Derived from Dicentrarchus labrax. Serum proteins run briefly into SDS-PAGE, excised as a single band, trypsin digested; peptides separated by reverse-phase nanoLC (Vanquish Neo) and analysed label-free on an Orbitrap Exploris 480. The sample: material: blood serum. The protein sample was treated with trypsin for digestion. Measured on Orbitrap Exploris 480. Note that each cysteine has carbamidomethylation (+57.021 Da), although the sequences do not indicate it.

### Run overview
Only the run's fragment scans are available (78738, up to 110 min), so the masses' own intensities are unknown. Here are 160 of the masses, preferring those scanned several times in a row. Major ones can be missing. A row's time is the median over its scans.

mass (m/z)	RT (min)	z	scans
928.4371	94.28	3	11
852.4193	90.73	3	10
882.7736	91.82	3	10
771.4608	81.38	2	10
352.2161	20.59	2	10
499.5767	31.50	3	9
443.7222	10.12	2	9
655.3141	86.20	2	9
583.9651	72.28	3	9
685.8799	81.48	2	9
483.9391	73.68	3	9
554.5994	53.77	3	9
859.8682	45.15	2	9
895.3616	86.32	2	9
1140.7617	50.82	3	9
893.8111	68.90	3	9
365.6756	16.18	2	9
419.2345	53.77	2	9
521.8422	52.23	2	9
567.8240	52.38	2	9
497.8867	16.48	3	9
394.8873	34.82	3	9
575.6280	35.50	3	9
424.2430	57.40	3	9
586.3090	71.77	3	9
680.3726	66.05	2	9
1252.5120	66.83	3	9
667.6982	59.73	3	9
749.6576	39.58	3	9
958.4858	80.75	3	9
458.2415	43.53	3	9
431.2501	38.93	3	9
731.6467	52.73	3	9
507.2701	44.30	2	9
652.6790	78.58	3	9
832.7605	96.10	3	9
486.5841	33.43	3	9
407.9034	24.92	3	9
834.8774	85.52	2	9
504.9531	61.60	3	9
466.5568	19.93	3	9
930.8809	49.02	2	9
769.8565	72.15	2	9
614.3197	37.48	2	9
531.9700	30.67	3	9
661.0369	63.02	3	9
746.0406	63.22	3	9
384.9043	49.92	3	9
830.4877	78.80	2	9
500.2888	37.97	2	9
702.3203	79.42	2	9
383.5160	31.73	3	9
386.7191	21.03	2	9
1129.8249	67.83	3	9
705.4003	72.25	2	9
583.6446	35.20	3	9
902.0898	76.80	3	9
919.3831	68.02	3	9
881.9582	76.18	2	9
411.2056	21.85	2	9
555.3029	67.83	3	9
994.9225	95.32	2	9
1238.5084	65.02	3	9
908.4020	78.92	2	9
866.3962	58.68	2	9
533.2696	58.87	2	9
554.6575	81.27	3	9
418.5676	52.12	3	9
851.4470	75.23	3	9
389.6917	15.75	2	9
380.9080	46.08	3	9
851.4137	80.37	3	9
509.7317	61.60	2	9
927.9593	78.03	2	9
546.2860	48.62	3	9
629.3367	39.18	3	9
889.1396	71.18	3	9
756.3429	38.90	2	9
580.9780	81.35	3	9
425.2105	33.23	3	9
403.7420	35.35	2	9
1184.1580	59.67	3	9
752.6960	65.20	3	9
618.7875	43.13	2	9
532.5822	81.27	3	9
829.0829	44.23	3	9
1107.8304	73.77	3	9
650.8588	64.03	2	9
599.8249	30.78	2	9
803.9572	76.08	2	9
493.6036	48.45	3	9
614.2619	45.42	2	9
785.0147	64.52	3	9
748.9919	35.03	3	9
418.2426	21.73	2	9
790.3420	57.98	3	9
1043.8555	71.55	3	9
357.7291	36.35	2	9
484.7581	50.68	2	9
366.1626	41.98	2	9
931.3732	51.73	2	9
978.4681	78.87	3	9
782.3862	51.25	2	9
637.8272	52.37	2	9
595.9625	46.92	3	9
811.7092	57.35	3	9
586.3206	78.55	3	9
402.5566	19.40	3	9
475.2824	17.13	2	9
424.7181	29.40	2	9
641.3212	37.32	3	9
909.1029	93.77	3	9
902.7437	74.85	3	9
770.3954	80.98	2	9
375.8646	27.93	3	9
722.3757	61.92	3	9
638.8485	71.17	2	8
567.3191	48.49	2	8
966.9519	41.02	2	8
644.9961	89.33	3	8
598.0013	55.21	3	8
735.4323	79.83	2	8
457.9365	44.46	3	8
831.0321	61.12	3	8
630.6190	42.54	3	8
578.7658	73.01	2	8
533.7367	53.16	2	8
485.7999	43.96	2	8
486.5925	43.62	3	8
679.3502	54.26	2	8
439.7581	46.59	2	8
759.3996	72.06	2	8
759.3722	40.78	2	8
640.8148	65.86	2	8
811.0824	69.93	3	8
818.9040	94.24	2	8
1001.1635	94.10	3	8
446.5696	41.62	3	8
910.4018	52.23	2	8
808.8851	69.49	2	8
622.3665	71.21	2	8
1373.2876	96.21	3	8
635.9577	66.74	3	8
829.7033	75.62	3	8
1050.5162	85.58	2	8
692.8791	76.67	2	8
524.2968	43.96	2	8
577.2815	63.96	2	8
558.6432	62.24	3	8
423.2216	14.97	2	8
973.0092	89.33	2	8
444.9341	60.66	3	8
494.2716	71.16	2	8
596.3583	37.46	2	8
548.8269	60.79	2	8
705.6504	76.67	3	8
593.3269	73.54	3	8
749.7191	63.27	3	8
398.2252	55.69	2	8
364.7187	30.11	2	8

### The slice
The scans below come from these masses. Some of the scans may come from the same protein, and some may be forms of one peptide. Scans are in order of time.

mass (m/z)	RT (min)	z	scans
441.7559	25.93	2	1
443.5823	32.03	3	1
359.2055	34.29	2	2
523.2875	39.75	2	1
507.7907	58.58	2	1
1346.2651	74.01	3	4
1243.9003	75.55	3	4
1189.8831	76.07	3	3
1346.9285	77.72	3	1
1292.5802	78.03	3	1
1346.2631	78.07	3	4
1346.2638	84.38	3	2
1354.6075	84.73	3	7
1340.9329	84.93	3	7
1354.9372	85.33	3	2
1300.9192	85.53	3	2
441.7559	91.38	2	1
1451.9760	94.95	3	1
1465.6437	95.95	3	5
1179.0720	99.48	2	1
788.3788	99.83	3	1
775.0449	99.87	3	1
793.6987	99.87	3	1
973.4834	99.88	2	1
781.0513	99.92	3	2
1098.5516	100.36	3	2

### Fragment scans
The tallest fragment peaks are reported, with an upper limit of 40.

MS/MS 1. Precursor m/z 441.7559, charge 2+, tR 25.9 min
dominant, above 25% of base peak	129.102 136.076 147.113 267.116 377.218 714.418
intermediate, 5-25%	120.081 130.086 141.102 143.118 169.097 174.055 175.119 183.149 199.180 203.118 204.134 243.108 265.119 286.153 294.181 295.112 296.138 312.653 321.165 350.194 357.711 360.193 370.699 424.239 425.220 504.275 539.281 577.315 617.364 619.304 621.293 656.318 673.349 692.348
Ions assigned: 175.119 y1 +R, 504.275 y4 +ETV, 617.364 y5 +I, 714.418 y6 +P, 357.711 y6^2, 169.097 b2 +PA, 141.102 a2
Putative peptide: PAPIETVR (70%)
Protein: Alpha-2-macroglobulin (LOC127362165, A0A8P4G730), if the peptide is right

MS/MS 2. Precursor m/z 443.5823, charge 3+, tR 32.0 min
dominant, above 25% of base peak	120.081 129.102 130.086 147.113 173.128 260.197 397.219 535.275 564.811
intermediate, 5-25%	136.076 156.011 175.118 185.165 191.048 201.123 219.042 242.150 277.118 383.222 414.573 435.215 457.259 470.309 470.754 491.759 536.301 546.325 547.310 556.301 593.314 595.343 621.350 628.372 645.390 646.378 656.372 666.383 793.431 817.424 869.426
Ions assigned: 147.113 y1 +K, 260.197 y2 +L, 564.811 y9^2, 621.350 y10^2 +I, 414.573 y10^3, 201.123 b2 +SI, 470.309 b4 +IR, 656.372 b6 +GE, 793.431 b7 +H, 397.219 b7^2, 470.754 b8^2 +F, 535.275 b9^2 +E, 129.102 y1-18, 130.086 y1-17, 556.301 y9-17^2, 173.128 a2, 628.372 a6, 277.118 int. FE, 120.081 Imm-F
Putative peptide: SIIRGEHFELK (99%)
Protein: Alpha-2-macroglobulin (LOC127362165, A0A8P4G730)

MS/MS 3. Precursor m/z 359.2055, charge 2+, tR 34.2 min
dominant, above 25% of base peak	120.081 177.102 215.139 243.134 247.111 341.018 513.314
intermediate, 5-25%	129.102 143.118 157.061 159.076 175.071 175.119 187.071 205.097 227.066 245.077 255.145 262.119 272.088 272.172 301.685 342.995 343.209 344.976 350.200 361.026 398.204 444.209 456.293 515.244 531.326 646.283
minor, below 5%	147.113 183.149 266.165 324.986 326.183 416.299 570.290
Ions assigned: 175.119 y1 +R, 272.172 y2 +P, 343.209 y3 +A, 456.293 y4 +L, 513.314 y5 +G, 205.097 b2 +GF, 262.119 b3 +G, 255.145 y2-17, 326.183 y3-17, 177.102 a2, 350.200 p-18^2, 120.081 Imm-F
Putative peptide: GFGLAPR (98%)
Protein: Alpha-2-macroglobulin (LOC127362165, A0A8P4G730)

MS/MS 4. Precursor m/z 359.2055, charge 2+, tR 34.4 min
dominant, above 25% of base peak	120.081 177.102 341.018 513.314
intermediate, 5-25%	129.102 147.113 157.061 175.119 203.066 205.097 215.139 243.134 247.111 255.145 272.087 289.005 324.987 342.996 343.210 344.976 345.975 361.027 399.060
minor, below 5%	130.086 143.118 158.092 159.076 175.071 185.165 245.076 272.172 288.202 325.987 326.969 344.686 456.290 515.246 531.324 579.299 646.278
Same precursor as scan 3 and at about the same time. Shared peaks include scan 3's b2, y1, y2, y3, y4 and y5.
Ions assigned: 175.119 y1 +R, 272.172 y2 +P, 343.210 y3 +A, 456.290 y4 +L, 513.314 y5 +G, 205.097 b2 +GF, 158.092 y1-17, 255.145 y2-17, 177.102 a2, 120.081 Imm-F
Putative peptide: GFGLAPR (99%)
Protein: Alpha-2-macroglobulin (LOC127362165, A0A8P4G730)

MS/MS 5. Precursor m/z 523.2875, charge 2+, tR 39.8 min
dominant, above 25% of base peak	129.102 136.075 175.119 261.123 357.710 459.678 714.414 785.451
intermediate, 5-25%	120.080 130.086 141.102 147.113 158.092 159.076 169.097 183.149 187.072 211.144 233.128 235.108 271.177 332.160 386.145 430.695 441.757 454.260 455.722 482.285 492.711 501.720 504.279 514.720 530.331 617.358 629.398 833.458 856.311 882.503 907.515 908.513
Ions assigned: 175.119 y1 +R, 504.279 y4 +ETV, 617.358 y5 +I, 714.414 y6 +P, 357.710 y6^2, 785.451 y7 +A, 882.503 y8 +P, 441.757 y8^2, 261.123 b2 +YP, 332.160 b3 +A, 158.092 y1-17, 233.128 a2, 141.102 int. PA-28, 169.097 int. PA, 183.149 int. PI-28, 211.144 int. PI, 136.075 Imm-Y
Putative peptide: YPAPIETVR (99%)
Protein: Alpha-2-macroglobulin (LOC127362165, A0A8P4G730)

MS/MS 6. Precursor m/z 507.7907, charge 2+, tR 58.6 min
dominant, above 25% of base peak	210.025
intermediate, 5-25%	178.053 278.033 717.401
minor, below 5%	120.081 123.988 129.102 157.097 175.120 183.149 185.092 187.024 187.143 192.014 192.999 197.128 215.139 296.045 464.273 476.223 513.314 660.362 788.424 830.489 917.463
Ions assigned: 175.120 y1 +R, 513.314 y5, 717.401 y7 +GF, 830.489 y8 +L, 464.273 y9^2 +P, 185.092 b2 +SP, 157.097 a2, 120.081 Imm-F
Putative peptide: SPLGFGLAPR (90%)
Protein: Alpha-2-macroglobulin (LOC127362165, A0A8P4G730)

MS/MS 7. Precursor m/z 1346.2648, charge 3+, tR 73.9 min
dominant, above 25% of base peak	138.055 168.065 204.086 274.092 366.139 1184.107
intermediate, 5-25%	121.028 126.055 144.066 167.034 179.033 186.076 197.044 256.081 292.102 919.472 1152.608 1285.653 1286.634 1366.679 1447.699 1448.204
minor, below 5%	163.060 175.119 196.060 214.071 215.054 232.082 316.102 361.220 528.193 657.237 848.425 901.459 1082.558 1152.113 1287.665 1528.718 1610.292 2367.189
Ions assigned: 175.119 y1 +R, 361.220 y3 +SV, 848.425 b7, 919.472 b8 +A, 1287.665 b12, 901.459 b8-18, 138.055 HexNAc fragment oxonium, 144.066 HexNAc fragment oxonium, 168.065 HexNAc-2H2O oxonium, 186.076 HexNAc-H2O oxonium, 204.086 HexNAc oxonium, 274.092 NeuAc-H2O oxonium, 292.102 NeuAc oxonium, 366.139 HexHexNAc oxonium, 528.193 Hex2HexNAc oxonium, 657.237 HexHexNAcNeuAc oxonium, 1082.558 Y0^2, 1184.107 Y1^2, 1285.653 Y2^2, 1366.679 Y3^2, 1447.699 Y4^2, 1528.718 Y5^2, 2367.189 Y1, 1448.204 Y4^2+i
Putative peptide: KTLSWTMAPSALGVM(ox)N(HexNAc3Hex6NeuAc1)VSVR (90%)
Protein: Alpha-2-macroglobulin (LOC127362165, A0A8P4G730)

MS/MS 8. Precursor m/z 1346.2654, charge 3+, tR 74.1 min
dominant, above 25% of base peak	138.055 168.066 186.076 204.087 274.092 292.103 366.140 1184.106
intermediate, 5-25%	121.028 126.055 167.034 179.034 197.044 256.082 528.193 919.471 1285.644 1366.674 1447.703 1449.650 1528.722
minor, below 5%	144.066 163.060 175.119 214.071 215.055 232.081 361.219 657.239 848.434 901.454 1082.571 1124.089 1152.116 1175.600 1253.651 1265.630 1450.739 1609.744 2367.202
Ions assigned: 175.119 y1 +R, 361.219 y3 +SV, 848.434 b7, 919.471 b8 +A, 901.454 b8-18, 138.055 HexNAc fragment oxonium, 144.066 HexNAc fragment oxonium, 168.066 HexNAc-2H2O oxonium, 186.076 HexNAc-H2O oxonium, 204.087 HexNAc oxonium, 274.092 NeuAc-H2O oxonium, 292.103 NeuAc oxonium, 366.140 HexHexNAc oxonium, 528.193 Hex2HexNAc oxonium, 657.239 HexHexNAcNeuAc oxonium, 1082.571 Y0^2, 1184.106 Y1^2, 1285.644 Y2^2, 1366.674 Y3^2, 1447.703 Y4^2, 1528.722 Y5^2, 2367.202 Y1
Putative peptide: KTLSWTMAPSALGVM(ox)N(HexNAc3Hex6NeuAc1)VSVR (90%)
Protein: Alpha-2-macroglobulin (LOC127362165, A0A8P4G730)

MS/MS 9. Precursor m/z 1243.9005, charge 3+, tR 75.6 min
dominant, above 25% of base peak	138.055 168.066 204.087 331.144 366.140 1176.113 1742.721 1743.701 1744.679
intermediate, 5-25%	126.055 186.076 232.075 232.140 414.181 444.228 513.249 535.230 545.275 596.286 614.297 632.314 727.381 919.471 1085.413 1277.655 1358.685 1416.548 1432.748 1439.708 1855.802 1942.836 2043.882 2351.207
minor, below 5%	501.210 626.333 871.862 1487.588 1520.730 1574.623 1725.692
Ions assigned: -
Putative peptide: unassigned

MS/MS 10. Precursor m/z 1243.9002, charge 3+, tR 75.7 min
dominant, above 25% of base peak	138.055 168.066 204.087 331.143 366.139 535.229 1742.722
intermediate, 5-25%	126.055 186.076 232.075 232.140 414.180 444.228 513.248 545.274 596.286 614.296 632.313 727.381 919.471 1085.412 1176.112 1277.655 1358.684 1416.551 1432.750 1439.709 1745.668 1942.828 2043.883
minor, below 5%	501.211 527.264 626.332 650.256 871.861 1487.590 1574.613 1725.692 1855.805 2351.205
Ions assigned: -
Putative peptide: unassigned

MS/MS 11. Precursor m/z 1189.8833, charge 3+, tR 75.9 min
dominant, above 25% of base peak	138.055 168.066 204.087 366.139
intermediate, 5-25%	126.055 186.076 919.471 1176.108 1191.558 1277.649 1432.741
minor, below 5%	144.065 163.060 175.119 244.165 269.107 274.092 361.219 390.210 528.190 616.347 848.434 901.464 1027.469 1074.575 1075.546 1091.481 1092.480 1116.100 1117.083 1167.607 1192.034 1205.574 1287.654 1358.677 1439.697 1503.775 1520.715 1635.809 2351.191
Ions assigned: 175.119 y1 +R, 361.219 y3 +SV, 616.347 b5, 848.434 b7 +TM, 919.471 b8 +A, 901.464 b8-18, 138.055 HexNAc fragment oxonium, 144.065 HexNAc fragment oxonium, 168.066 HexNAc-2H2O oxonium, 186.076 HexNAc-H2O oxonium, 204.087 HexNAc oxonium, 366.139 HexHexNAc oxonium, 528.190 Hex2HexNAc oxonium, 1074.575 Y0^2, 1176.108 Y1^2, 1277.649 Y2^2, 1358.677 Y3^2, 1439.697 Y4^2, 1520.715 Y5^2, 2351.191 Y1
Putative peptide: KTLSWTMAPSALGVMN(HexNAc3Hex5)VSVR (90%)
Protein: Alpha-2-macroglobulin (LOC127362165, A0A8P4G730)

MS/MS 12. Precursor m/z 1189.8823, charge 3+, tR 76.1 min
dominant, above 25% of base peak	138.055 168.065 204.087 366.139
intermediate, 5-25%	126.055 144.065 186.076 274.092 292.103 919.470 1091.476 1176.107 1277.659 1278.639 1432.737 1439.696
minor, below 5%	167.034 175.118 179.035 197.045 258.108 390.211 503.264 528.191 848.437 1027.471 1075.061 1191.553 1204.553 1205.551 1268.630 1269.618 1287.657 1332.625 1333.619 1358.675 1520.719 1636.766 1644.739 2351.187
Ions assigned: -
Putative peptide: unknown

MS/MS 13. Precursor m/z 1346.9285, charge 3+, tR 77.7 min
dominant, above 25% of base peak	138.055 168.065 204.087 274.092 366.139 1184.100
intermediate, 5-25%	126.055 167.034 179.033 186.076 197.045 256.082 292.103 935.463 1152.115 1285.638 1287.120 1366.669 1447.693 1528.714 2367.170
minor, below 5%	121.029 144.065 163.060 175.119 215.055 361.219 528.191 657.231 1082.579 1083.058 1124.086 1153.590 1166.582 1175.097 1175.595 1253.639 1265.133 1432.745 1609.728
Ions assigned: -
Putative peptide: no confident match

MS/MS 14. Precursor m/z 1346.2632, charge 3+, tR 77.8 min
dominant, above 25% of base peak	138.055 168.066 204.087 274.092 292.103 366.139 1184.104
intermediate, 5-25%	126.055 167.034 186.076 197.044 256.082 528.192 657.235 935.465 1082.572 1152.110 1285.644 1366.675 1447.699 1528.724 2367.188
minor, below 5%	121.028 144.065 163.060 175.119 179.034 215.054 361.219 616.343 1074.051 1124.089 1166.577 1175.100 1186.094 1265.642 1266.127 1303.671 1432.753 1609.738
Ions assigned: 175.119 y1 +R, 361.219 y3 +SV, 616.343 b5, 935.465 b8 +TM(ox)A, 1303.671 b12, 138.055 HexNAc fragment oxonium, 144.065 HexNAc fragment oxonium, 168.066 HexNAc-2H2O oxonium, 186.076 HexNAc-H2O oxonium, 204.087 HexNAc oxonium, 274.092 NeuAc-H2O oxonium, 292.103 NeuAc oxonium, 366.139 HexHexNAc oxonium, 528.192 Hex2HexNAc oxonium, 657.235 HexHexNAcNeuAc oxonium, 1082.572 Y0^2, 1184.104 Y1^2, 1366.675 Y3^2, 1447.699 Y4^2, 1528.724 Y5^2, 2367.188 Y1
Putative peptide: KTLSWTM(ox)APSALGVMN(HexNAc3Hex6NeuAc1)VSVR (90%)
Protein: Alpha-2-macroglobulin (LOC127362165, A0A8P4G730)

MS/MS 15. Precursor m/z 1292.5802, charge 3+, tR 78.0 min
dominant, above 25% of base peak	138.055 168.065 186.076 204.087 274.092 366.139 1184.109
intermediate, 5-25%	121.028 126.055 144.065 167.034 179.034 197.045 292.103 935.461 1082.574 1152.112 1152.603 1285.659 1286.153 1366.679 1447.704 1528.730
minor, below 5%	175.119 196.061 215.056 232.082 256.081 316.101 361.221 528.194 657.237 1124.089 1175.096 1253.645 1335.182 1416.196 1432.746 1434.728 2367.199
Ions assigned: -
Putative peptide: no reliable match

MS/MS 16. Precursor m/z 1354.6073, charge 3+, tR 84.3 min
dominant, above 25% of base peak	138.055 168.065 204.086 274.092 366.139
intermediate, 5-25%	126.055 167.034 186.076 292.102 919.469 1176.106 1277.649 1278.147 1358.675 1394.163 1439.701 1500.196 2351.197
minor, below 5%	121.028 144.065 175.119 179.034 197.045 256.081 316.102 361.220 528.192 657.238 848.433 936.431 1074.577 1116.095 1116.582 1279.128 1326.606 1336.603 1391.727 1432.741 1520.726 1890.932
Ions assigned: 175.119 y1 +R, 361.220 y3 +SV, 848.433 b7, 919.469 b8 +A, 138.055 HexNAc fragment oxonium, 144.065 HexNAc fragment oxonium, 168.065 HexNAc-2H2O oxonium, 186.076 HexNAc-H2O oxonium, 204.086 HexNAc oxonium, 274.092 NeuAc-H2O oxonium, 292.102 NeuAc oxonium, 366.139 HexHexNAc oxonium, 528.192 Hex2HexNAc oxonium, 657.238 HexHexNAcNeuAc oxonium, 1074.577 Y0^2, 1176.106 Y1^2, 1277.649 Y2^2, 1358.675 Y3^2, 1439.701 Y4^2, 1520.726 Y5^2, 2351.197 Y1, 1278.147 Y2^2+i
Putative peptide: KTLSWTMAPSALGVMN(HexNAc4Hex5NeuAc1)VSVR (90%)
Protein: Alpha-2-macroglobulin (LOC127362165, A0A8P4G730)

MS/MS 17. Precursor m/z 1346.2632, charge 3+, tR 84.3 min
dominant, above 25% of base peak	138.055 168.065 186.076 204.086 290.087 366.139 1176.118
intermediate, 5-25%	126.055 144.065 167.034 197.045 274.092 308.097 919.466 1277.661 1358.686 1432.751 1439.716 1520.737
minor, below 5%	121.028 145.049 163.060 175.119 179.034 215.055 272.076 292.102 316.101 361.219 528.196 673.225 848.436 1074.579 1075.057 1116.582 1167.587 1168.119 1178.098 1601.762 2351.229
Ions assigned: 175.119 y1 +R, 361.219 y3 +SV, 848.436 b7, 919.466 b8 +A, 138.055 HexNAc fragment oxonium, 144.065 HexNAc fragment oxonium, 168.065 HexNAc-2H2O oxonium, 186.076 HexNAc-H2O oxonium, 204.086 HexNAc oxonium, 290.087 NeuGc-H2O oxonium, 308.097 NeuGc oxonium, 366.139 HexHexNAc oxonium, 528.196 Hex2HexNAc oxonium, 1074.579 Y0^2, 1176.118 Y1^2, 1277.661 Y2^2, 1358.686 Y3^2, 1439.716 Y4^2, 1520.737 Y5^2, 2351.229 Y1
Putative peptide: KTLSWTMAPSALGVMNVSVR, glycosylated (about 1889 Da of glycan, composition uncertain) (90%)
Protein: Alpha-2-macroglobulin (LOC127362165, A0A8P4G730)

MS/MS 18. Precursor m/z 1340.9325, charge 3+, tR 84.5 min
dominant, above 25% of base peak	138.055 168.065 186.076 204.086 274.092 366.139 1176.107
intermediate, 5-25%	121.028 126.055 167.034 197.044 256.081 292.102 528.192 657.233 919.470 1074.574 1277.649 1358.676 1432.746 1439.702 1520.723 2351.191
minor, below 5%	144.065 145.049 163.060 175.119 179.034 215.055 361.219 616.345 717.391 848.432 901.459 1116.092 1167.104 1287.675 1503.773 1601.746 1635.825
Ions assigned: 175.119 y1 +R, 361.219 y3 +SV, 616.345 b5, 717.391 b6 +T, 848.432 b7 +M, 919.470 b8 +A, 1287.675 b12, 901.459 b8-18, 138.055 HexNAc fragment oxonium, 144.065 HexNAc fragment oxonium, 168.065 HexNAc-2H2O oxonium, 186.076 HexNAc-H2O oxonium, 204.086 HexNAc oxonium, 274.092 NeuAc-H2O oxonium, 292.102 NeuAc oxonium, 366.139 HexHexNAc oxonium, 528.192 Hex2HexNAc oxonium, 657.233 HexHexNAcNeuAc oxonium, 1074.574 Y0^2, 1176.107 Y1^2, 1277.649 Y2^2, 1358.676 Y3^2, 1439.702 Y4^2, 1520.723 Y5^2, 2351.191 Y1
Putative peptide: KTLSWTMAPSALGVMN(HexNAc3Hex6NeuAc1)VSVR (90%)
Protein: Alpha-2-macroglobulin (LOC127362165, A0A8P4G730)

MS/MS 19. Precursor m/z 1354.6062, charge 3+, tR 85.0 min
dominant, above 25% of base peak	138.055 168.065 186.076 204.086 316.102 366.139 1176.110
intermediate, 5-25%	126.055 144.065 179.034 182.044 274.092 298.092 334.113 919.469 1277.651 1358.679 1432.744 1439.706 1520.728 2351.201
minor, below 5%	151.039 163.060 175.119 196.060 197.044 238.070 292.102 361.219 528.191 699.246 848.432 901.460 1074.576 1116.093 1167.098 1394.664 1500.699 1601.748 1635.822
Ions assigned: -
Putative peptide: not identified

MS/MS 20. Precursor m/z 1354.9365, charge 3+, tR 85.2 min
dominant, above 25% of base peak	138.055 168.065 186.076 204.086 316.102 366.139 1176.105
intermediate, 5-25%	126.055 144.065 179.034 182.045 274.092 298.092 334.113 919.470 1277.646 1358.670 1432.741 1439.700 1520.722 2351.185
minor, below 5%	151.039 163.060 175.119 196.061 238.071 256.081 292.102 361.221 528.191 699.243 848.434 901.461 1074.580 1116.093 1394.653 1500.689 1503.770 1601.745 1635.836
Ions assigned: -
Putative peptide: no confident match

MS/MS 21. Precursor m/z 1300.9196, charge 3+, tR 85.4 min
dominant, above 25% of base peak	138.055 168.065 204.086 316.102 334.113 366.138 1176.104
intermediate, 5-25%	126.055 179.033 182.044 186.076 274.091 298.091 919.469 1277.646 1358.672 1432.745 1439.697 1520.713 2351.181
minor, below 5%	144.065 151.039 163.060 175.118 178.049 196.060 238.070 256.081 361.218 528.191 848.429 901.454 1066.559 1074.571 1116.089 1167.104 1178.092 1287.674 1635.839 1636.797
Ions assigned: 175.118 y1 +R, 361.218 y3 +SV, 848.429 b7, 919.469 b8 +A, 1287.674 b12, 901.454 b8-18, 138.055 HexNAc fragment oxonium, 144.065 HexNAc fragment oxonium, 168.065 HexNAc-2H2O oxonium, 186.076 HexNAc-H2O oxonium, 204.086 HexNAc oxonium, 274.091 NeuAc-H2O oxonium, 366.138 HexHexNAc oxonium, 528.191 Hex2HexNAc oxonium, 1074.571 Y0^2, 1176.104 Y1^2, 1277.646 Y2^2, 1358.672 Y3^2, 1439.697 Y4^2, 1520.713 Y5^2, 2351.181 Y1
Putative peptide: KTLSWTMAPSALGVMN(HexNAc4Hex4NeuAc1)VSVR with an M+1 precursor (90%)
Protein: Alpha-2-macroglobulin (LOC127362165, A0A8P4G730)

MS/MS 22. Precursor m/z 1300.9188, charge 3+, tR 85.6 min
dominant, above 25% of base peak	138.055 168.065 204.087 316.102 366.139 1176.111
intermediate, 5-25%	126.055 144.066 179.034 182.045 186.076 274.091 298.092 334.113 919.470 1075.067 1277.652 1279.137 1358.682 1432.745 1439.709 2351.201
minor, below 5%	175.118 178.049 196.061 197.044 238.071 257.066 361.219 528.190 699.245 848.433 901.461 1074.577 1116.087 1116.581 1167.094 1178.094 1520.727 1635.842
Ions assigned: 175.118 y1 +R, 361.219 y3 +SV, 848.433 b7, 919.470 b8 +A, 901.461 b8-18, 138.055 HexNAc fragment oxonium, 144.066 HexNAc fragment oxonium, 168.065 HexNAc-2H2O oxonium, 186.076 HexNAc-H2O oxonium, 204.087 HexNAc oxonium, 274.091 NeuAc-H2O oxonium, 366.139 HexHexNAc oxonium, 528.190 Hex2HexNAc oxonium, 1074.577 Y0^2, 1176.111 Y1^2, 1277.652 Y2^2, 1358.682 Y3^2, 1439.709 Y4^2, 1520.727 Y5^2, 2351.201 Y1
Putative peptide: KTLSWTMAPSALGVMN(HexNAc4Hex4NeuAc1)VSVR with an M+1 precursor (90%)
Protein: Alpha-2-macroglobulin (LOC127362165, A0A8P4G730)

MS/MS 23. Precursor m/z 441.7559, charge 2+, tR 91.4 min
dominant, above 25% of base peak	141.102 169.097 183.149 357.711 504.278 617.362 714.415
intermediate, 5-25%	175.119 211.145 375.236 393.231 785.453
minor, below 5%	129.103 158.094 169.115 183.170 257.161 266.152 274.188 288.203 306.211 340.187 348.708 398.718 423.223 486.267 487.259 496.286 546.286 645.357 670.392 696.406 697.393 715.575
Relative to scan 5, this peptide measures about 163.06 Da lighter. Recurring here: that scan's y1, y4, y5, y6, y6^2 and y7. Shifted by that mass: scan 5's b3 to 169.097 (b2 here).
Ions assigned: 175.119 y1 +R, 274.188 y2 +V, 375.236 y3 +T, 504.278 y4 +E, 617.362 y5 +I, 714.415 y6 +P, 357.711 y6^2, 785.453 y7 +A, 393.231 y7^2, 169.097 b2 +PA, 266.152 b3 +P, 158.094 y1-17, 257.161 y2-17, 486.267 y4-18, 696.406 y6-18, 697.393 y6-17, 348.708 y6-18^2, 141.102 a2, 183.149 int. PI-28, 211.145 int. PI, 340.187 int. PIE
Putative peptide: PAPIETVR (99%)
Protein: Alpha-2-macroglobulin (LOC127362165, A0A8P4G730)

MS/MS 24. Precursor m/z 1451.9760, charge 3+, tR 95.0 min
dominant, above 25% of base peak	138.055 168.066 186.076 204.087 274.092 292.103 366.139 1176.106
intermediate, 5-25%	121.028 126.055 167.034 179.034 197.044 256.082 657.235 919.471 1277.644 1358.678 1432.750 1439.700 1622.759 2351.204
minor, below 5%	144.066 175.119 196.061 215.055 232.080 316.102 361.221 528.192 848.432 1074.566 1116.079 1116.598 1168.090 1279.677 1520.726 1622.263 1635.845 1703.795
Ions assigned: 175.119 y1 +R, 361.221 y3 +SV, 848.432 b7, 919.471 b8 +A, 138.055 HexNAc fragment oxonium, 144.066 HexNAc fragment oxonium, 168.066 HexNAc-2H2O oxonium, 186.076 HexNAc-H2O oxonium, 204.087 HexNAc oxonium, 274.092 NeuAc-H2O oxonium, 292.103 NeuAc oxonium, 366.139 HexHexNAc oxonium, 528.192 Hex2HexNAc oxonium, 657.235 HexHexNAcNeuAc oxonium, 1074.566 Y0^2, 1176.106 Y1^2, 1277.644 Y2^2, 1358.678 Y3^2, 1439.700 Y4^2, 1520.726 Y5^2, 2351.204 Y1
Putative peptide: KTLSWTMAPSALGVMN(HexNAc4Hex5NeuAc2)VSVR with an M+1 precursor (90%)
Protein: Alpha-2-macroglobulin (LOC127362165, A0A8P4G730)

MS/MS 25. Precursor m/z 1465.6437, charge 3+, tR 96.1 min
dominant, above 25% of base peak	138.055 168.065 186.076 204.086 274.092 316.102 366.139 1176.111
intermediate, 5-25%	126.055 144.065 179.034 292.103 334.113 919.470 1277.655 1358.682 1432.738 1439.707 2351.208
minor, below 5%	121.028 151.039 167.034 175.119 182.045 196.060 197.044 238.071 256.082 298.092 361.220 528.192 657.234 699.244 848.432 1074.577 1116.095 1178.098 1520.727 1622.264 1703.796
Ions assigned: 175.119 y1 +R, 361.220 y3 +SV, 848.432 b7, 919.470 b8 +A, 138.055 HexNAc fragment oxonium, 144.065 HexNAc fragment oxonium, 168.065 HexNAc-2H2O oxonium, 186.076 HexNAc-H2O oxonium, 204.086 HexNAc oxonium, 274.092 NeuAc-H2O oxonium, 292.103 NeuAc oxonium, 366.139 HexHexNAc oxonium, 528.192 Hex2HexNAc oxonium, 657.234 HexHexNAcNeuAc oxonium, 1074.577 Y0^2, 1176.111 Y1^2, 1277.655 Y2^2, 1358.682 Y3^2, 1439.707 Y4^2, 1520.727 Y5^2, 2351.208 Y1
Putative peptide: KTLSWTMAPSALGVMN(HexNAc5Hex4NeuAc2)VSVR with an M+1 precursor (90%)
Protein: Alpha-2-macroglobulin (LOC127362165, A0A8P4G730)

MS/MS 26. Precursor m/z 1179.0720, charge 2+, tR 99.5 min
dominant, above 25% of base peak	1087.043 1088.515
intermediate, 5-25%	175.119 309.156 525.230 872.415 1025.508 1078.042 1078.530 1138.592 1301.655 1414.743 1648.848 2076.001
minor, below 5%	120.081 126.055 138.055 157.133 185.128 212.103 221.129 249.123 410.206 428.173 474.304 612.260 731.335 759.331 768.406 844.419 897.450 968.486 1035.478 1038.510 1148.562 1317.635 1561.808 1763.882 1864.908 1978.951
Ions assigned: -
Putative peptide: no confident match

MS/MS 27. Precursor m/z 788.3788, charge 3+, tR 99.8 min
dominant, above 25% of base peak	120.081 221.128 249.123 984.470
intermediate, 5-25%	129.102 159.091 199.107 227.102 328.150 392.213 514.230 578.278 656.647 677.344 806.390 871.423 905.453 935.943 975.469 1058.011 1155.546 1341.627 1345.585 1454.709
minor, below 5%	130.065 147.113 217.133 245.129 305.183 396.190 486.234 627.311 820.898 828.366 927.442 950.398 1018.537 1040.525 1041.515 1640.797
Ions assigned: 147.113 y1 +K, 305.183 y3 +GT, 392.213 y4 +S, 578.278 y6 +GE, 677.344 y7 +V, 806.390 y8 +E, 905.453 y9 +V, 1018.537 y10 +L, 1155.546 y11 +D(na), 1341.627 y12 +W, 1454.709 y13 +I, 1640.797 y14 +W, 820.898 y14^2, 871.423 y15^2 +T, 935.943 y16^2 +E, 984.470 y17^2 +P, 656.647 y17^3, 1058.011 y18^2 +F, 249.123 b2 +TF, 396.190 b3 +F, 1345.585 b10, 129.102 y1-18, 975.469 y17-18^2, 221.128 a2, 199.107 int. PE-28, 217.133 int. FP-28, 227.102 int. PE, 245.129 int. FP, 328.150 int. PET, 514.230 int. PETW, 627.311 int. PETWI, 120.081 Imm-F, 159.091 Imm-W
Putative peptide: TFFPETWIWDLVEVGESGTK with a sodium ion in place of a proton (+21.982 Da) (unlocalised) (90%)
Protein: Alpha-2-macroglobulin (LOC127362165, A0A8P4G730)

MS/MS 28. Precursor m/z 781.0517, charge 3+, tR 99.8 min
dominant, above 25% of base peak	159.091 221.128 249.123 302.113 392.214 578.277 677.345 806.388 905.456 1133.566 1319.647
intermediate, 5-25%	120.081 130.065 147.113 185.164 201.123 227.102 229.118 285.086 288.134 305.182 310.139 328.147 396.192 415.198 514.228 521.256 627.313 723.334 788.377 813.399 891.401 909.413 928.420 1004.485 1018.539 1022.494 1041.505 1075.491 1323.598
Against scan 27, the neutral mass is about 21.98 Da lighter. Shared peaks include scan 27's y1, y3, y4, y6, y7, y8, y9 and y10. Moved by the same mass: scan 27's b10 to 1323.598, y11 to 1133.566, y12 to 1319.647.
Ions assigned: 147.113 y1 +K, 305.182 y3 +GT, 392.214 y4 +S, 521.256 y5 +E, 578.277 y6 +G, 677.345 y7 +V, 806.388 y8 +E, 905.456 y9 +V, 1018.539 y10 +L, 1133.566 y11 +D, 1319.647 y12 +W, 249.123 b2 +TF, 396.192 b3 +F, 723.334 b6 +PET, 909.413 b7 +W, 1022.494 b8 +I, 1323.598 b10 +WD, 788.377 y8-18, 891.401 b7-18, 1004.485 b8-18, 221.128 a2, 201.123 int. DL-28, 227.102 int. PE, 229.118 int. DL, 288.134 int. TW, 302.113 int. WD, 310.139 int. PET-18, 328.147 int. PET, 415.198 int. IWD, 514.228 int. PETW, 627.313 int. PETWI, 120.081 Imm-F, 159.091 Imm-W
Putative peptide: TFFPETWIWDLVEVGESGTK (99%)
Protein: Alpha-2-macroglobulin (LOC127362165, A0A8P4G730)

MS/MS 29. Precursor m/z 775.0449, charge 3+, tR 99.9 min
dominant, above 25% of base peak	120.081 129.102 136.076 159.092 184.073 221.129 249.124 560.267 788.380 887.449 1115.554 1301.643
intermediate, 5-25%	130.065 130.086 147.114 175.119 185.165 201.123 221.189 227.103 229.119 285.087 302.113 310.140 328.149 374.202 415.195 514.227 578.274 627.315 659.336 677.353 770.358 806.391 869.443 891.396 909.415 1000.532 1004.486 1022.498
Ions assigned: -
Putative peptide: not identified

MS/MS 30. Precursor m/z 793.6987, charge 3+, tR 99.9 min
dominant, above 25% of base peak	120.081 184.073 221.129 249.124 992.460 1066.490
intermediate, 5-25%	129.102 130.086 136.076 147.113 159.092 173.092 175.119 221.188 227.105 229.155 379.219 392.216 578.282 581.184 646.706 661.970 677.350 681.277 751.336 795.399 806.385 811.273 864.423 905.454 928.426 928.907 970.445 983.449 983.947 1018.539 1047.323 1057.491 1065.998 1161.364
Ions assigned: 147.113 y1 +K, 392.216 y4 +SGT, 578.282 y6 +GE, 677.350 y7 +V, 806.385 y8 +E, 905.454 y9 +V, 1018.539 y10 +L, 992.460 y17^2, 661.970 y17^3, 1065.998 y18^2 +F, 249.124 b2 +TF, 129.102 y1-18, 130.086 y1-17, 983.449 y17-18^2, 983.947 y17-17^2, 1057.491 y18-17^2, 221.129 a2, 227.105 int. PE, 120.081 Imm-F, 159.092 Imm-W
Putative peptide: TFFPETWIWDLVEVGESGTK with a calcium ion in place of two protons (+37.947 Da); the site is not settled (40%)
Protein: Alpha-2-macroglobulin (LOC127362165, A0A8P4G730), if the peptide is right

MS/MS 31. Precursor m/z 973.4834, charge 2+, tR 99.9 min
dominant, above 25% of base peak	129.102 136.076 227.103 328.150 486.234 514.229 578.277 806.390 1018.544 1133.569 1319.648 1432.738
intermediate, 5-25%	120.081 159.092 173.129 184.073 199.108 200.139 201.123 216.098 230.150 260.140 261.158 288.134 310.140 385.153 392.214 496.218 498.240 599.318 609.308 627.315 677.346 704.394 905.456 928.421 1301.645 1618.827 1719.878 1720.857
Against scan 28, the neutral mass is about 395.18 Da lighter. Recurring here: scan 28's y4, y6, y7, y8, y9, y10, y11 and y12. Moved by the same mass: scan 28's b6 to 328.150 (b3 here), b7 to 514.229 (b4 here), b8 to 627.315 (b5 here), b10 to 928.421 (b7 here).
Ions assigned: 392.214 y4, 578.277 y6 +GE, 677.346 y7 +V, 806.390 y8 +E, 905.456 y9 +V, 1018.544 y10 +L, 1133.569 y11 +D, 1319.648 y12 +W, 1432.738 y13 +I, 227.103 b2 +PE, 328.150 b3 +T, 514.229 b4 +W, 627.315 b5 +I, 928.421 b7 +WD, 129.102 y1-18, 230.150 y2-18, 1301.645 y12-18, 310.140 b3-18, 496.218 b4-18, 609.308 b5-18, 199.108 a2, 486.234 a4, 599.318 a5, 260.140 int. TW-28, 288.134 int. TW, 159.092 Imm-W
Putative peptide: PETWIWDLVEVGESGTK (99%)
Protein: Alpha-2-macroglobulin (LOC127362165, A0A8P4G730)

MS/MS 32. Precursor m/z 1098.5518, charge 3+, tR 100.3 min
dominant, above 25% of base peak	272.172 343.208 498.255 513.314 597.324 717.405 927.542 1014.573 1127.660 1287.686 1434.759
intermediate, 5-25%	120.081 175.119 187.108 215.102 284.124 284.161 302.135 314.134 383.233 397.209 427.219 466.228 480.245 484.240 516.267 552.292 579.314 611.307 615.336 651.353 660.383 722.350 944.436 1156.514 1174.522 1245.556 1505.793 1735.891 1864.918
Compared with scan 6, this peptide measures about 2279.07 Da heavier. The peaks in common include scan 6's y1, y5 and y7.
Ions assigned: 175.119 y1 +R, 272.172 y2 +P, 343.208 y3 +A, 513.314 y5 +GL, 660.383 y6 +F, 717.405 y7 +G, 927.542 y9 +PL, 1014.573 y10 +S, 1127.660 y11 +L, 1287.686 y12 +C, 1434.759 y13 +F, 1505.793 y14 +A, 1735.891 y16 +TE, 1864.918 y17 +E, 215.102 b2 +DV, 302.135 b3 +S, 516.267 b5 +LT, 615.336 b6 +V, 284.124 b3-18, 397.209 b4-18, 498.255 b5-18, 597.324 b6-18, 187.108 a2, 314.134 int. PDT, 427.219 int. PDTI, 120.081 Imm-F
Putative peptide: DVSLTVPDTITTWETEAFCLSPLGFGLAPR (99%)
Protein: Alpha-2-macroglobulin (LOC127362165, A0A8P4G730)

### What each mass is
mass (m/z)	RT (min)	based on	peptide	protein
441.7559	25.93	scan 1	PAPIETVR (uncertain)	Alpha-2-macroglobulin (A0A8P4G730), if the peptide is right
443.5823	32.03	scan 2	SIIRGEHFELK	Alpha-2-macroglobulin (A0A8P4G730)
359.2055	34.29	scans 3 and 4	GFGLAPR	Alpha-2-macroglobulin (A0A8P4G730)
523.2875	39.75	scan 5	YPAPIETVR	Alpha-2-macroglobulin (A0A8P4G730)
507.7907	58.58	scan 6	SPLGFGLAPR	Alpha-2-macroglobulin (A0A8P4G730)
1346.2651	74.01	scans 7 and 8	KTLSWTMAPSALGVM(ox)N(HexNAc3Hex6NeuAc1)VSVR	Alpha-2-macroglobulin (A0A8P4G730)
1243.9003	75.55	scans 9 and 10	unassigned	-
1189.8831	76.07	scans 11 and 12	KTLSWTMAPSALGVMN(HexNAc3Hex5)VSVR	Alpha-2-macroglobulin (A0A8P4G730)
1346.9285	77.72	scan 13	unassigned	-
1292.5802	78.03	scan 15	unassigned	-
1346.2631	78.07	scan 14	KTLSWTM(ox)APSALGVMN(HexNAc3Hex6NeuAc1)VSVR	Alpha-2-macroglobulin (A0A8P4G730)
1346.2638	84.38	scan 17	KTLSWTMAPSALGVMNVSVR carrying about 1889 Da of N-glycan of unsettled composition	Alpha-2-macroglobulin (A0A8P4G730)
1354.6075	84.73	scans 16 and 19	KTLSWTMAPSALGVMN(HexNAc4Hex5NeuAc1)VSVR	Alpha-2-macroglobulin (A0A8P4G730)
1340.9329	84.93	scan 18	KTLSWTMAPSALGVMN(HexNAc3Hex6NeuAc1)VSVR	Alpha-2-macroglobulin (A0A8P4G730)
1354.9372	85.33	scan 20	unassigned	-
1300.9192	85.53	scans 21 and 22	KTLSWTMAPSALGVMN(HexNAc4Hex4NeuAc1)VSVR with an M+1 precursor	Alpha-2-macroglobulin (A0A8P4G730)
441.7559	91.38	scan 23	PAPIETVR	Alpha-2-macroglobulin (A0A8P4G730)
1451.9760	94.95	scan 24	KTLSWTMAPSALGVMN(HexNAc4Hex5NeuAc2)VSVR with an M+1 precursor	Alpha-2-macroglobulin (A0A8P4G730)
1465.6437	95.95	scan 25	KTLSWTMAPSALGVMN(HexNAc5Hex4NeuAc2)VSVR with an M+1 precursor	Alpha-2-macroglobulin (A0A8P4G730)
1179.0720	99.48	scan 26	unassigned	-
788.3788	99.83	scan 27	TFFPETWIWDLVEVGESGTK plus a sodium ion in place of a proton (+21.982 Da), site not determined	Alpha-2-macroglobulin (A0A8P4G730)
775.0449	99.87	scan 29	unassigned	-
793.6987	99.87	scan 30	TFFPETWIWDLVEVGESGTK with a calcium ion in place of two protons (+37.947 Da) (unlocalised) (only a guess)	Alpha-2-macroglobulin (A0A8P4G730), if the peptide is right
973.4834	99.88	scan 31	PETWIWDLVEVGESGTK	Alpha-2-macroglobulin (A0A8P4G730)
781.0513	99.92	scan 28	TFFPETWIWDLVEVGESGTK	Alpha-2-macroglobulin (A0A8P4G730)
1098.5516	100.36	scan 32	DVSLTVPDTITTWETEAFCLSPLGFGLAPR	Alpha-2-macroglobulin (A0A8P4G730)

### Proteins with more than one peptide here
- Scans 2, 3, 4, 5, 6, 7, 8, 11, 14, 16, 17, 18, 21, 22, 23, 24, 25, 27, 28, 31 and 32: 9 peptides of Alpha-2-macroglobulin (LOC127362165, A0A8P4G730). These scans cover residues 739-797, 815-825 and 868-887 of its 1460 residues. Scans 1 and 30 may belong here too.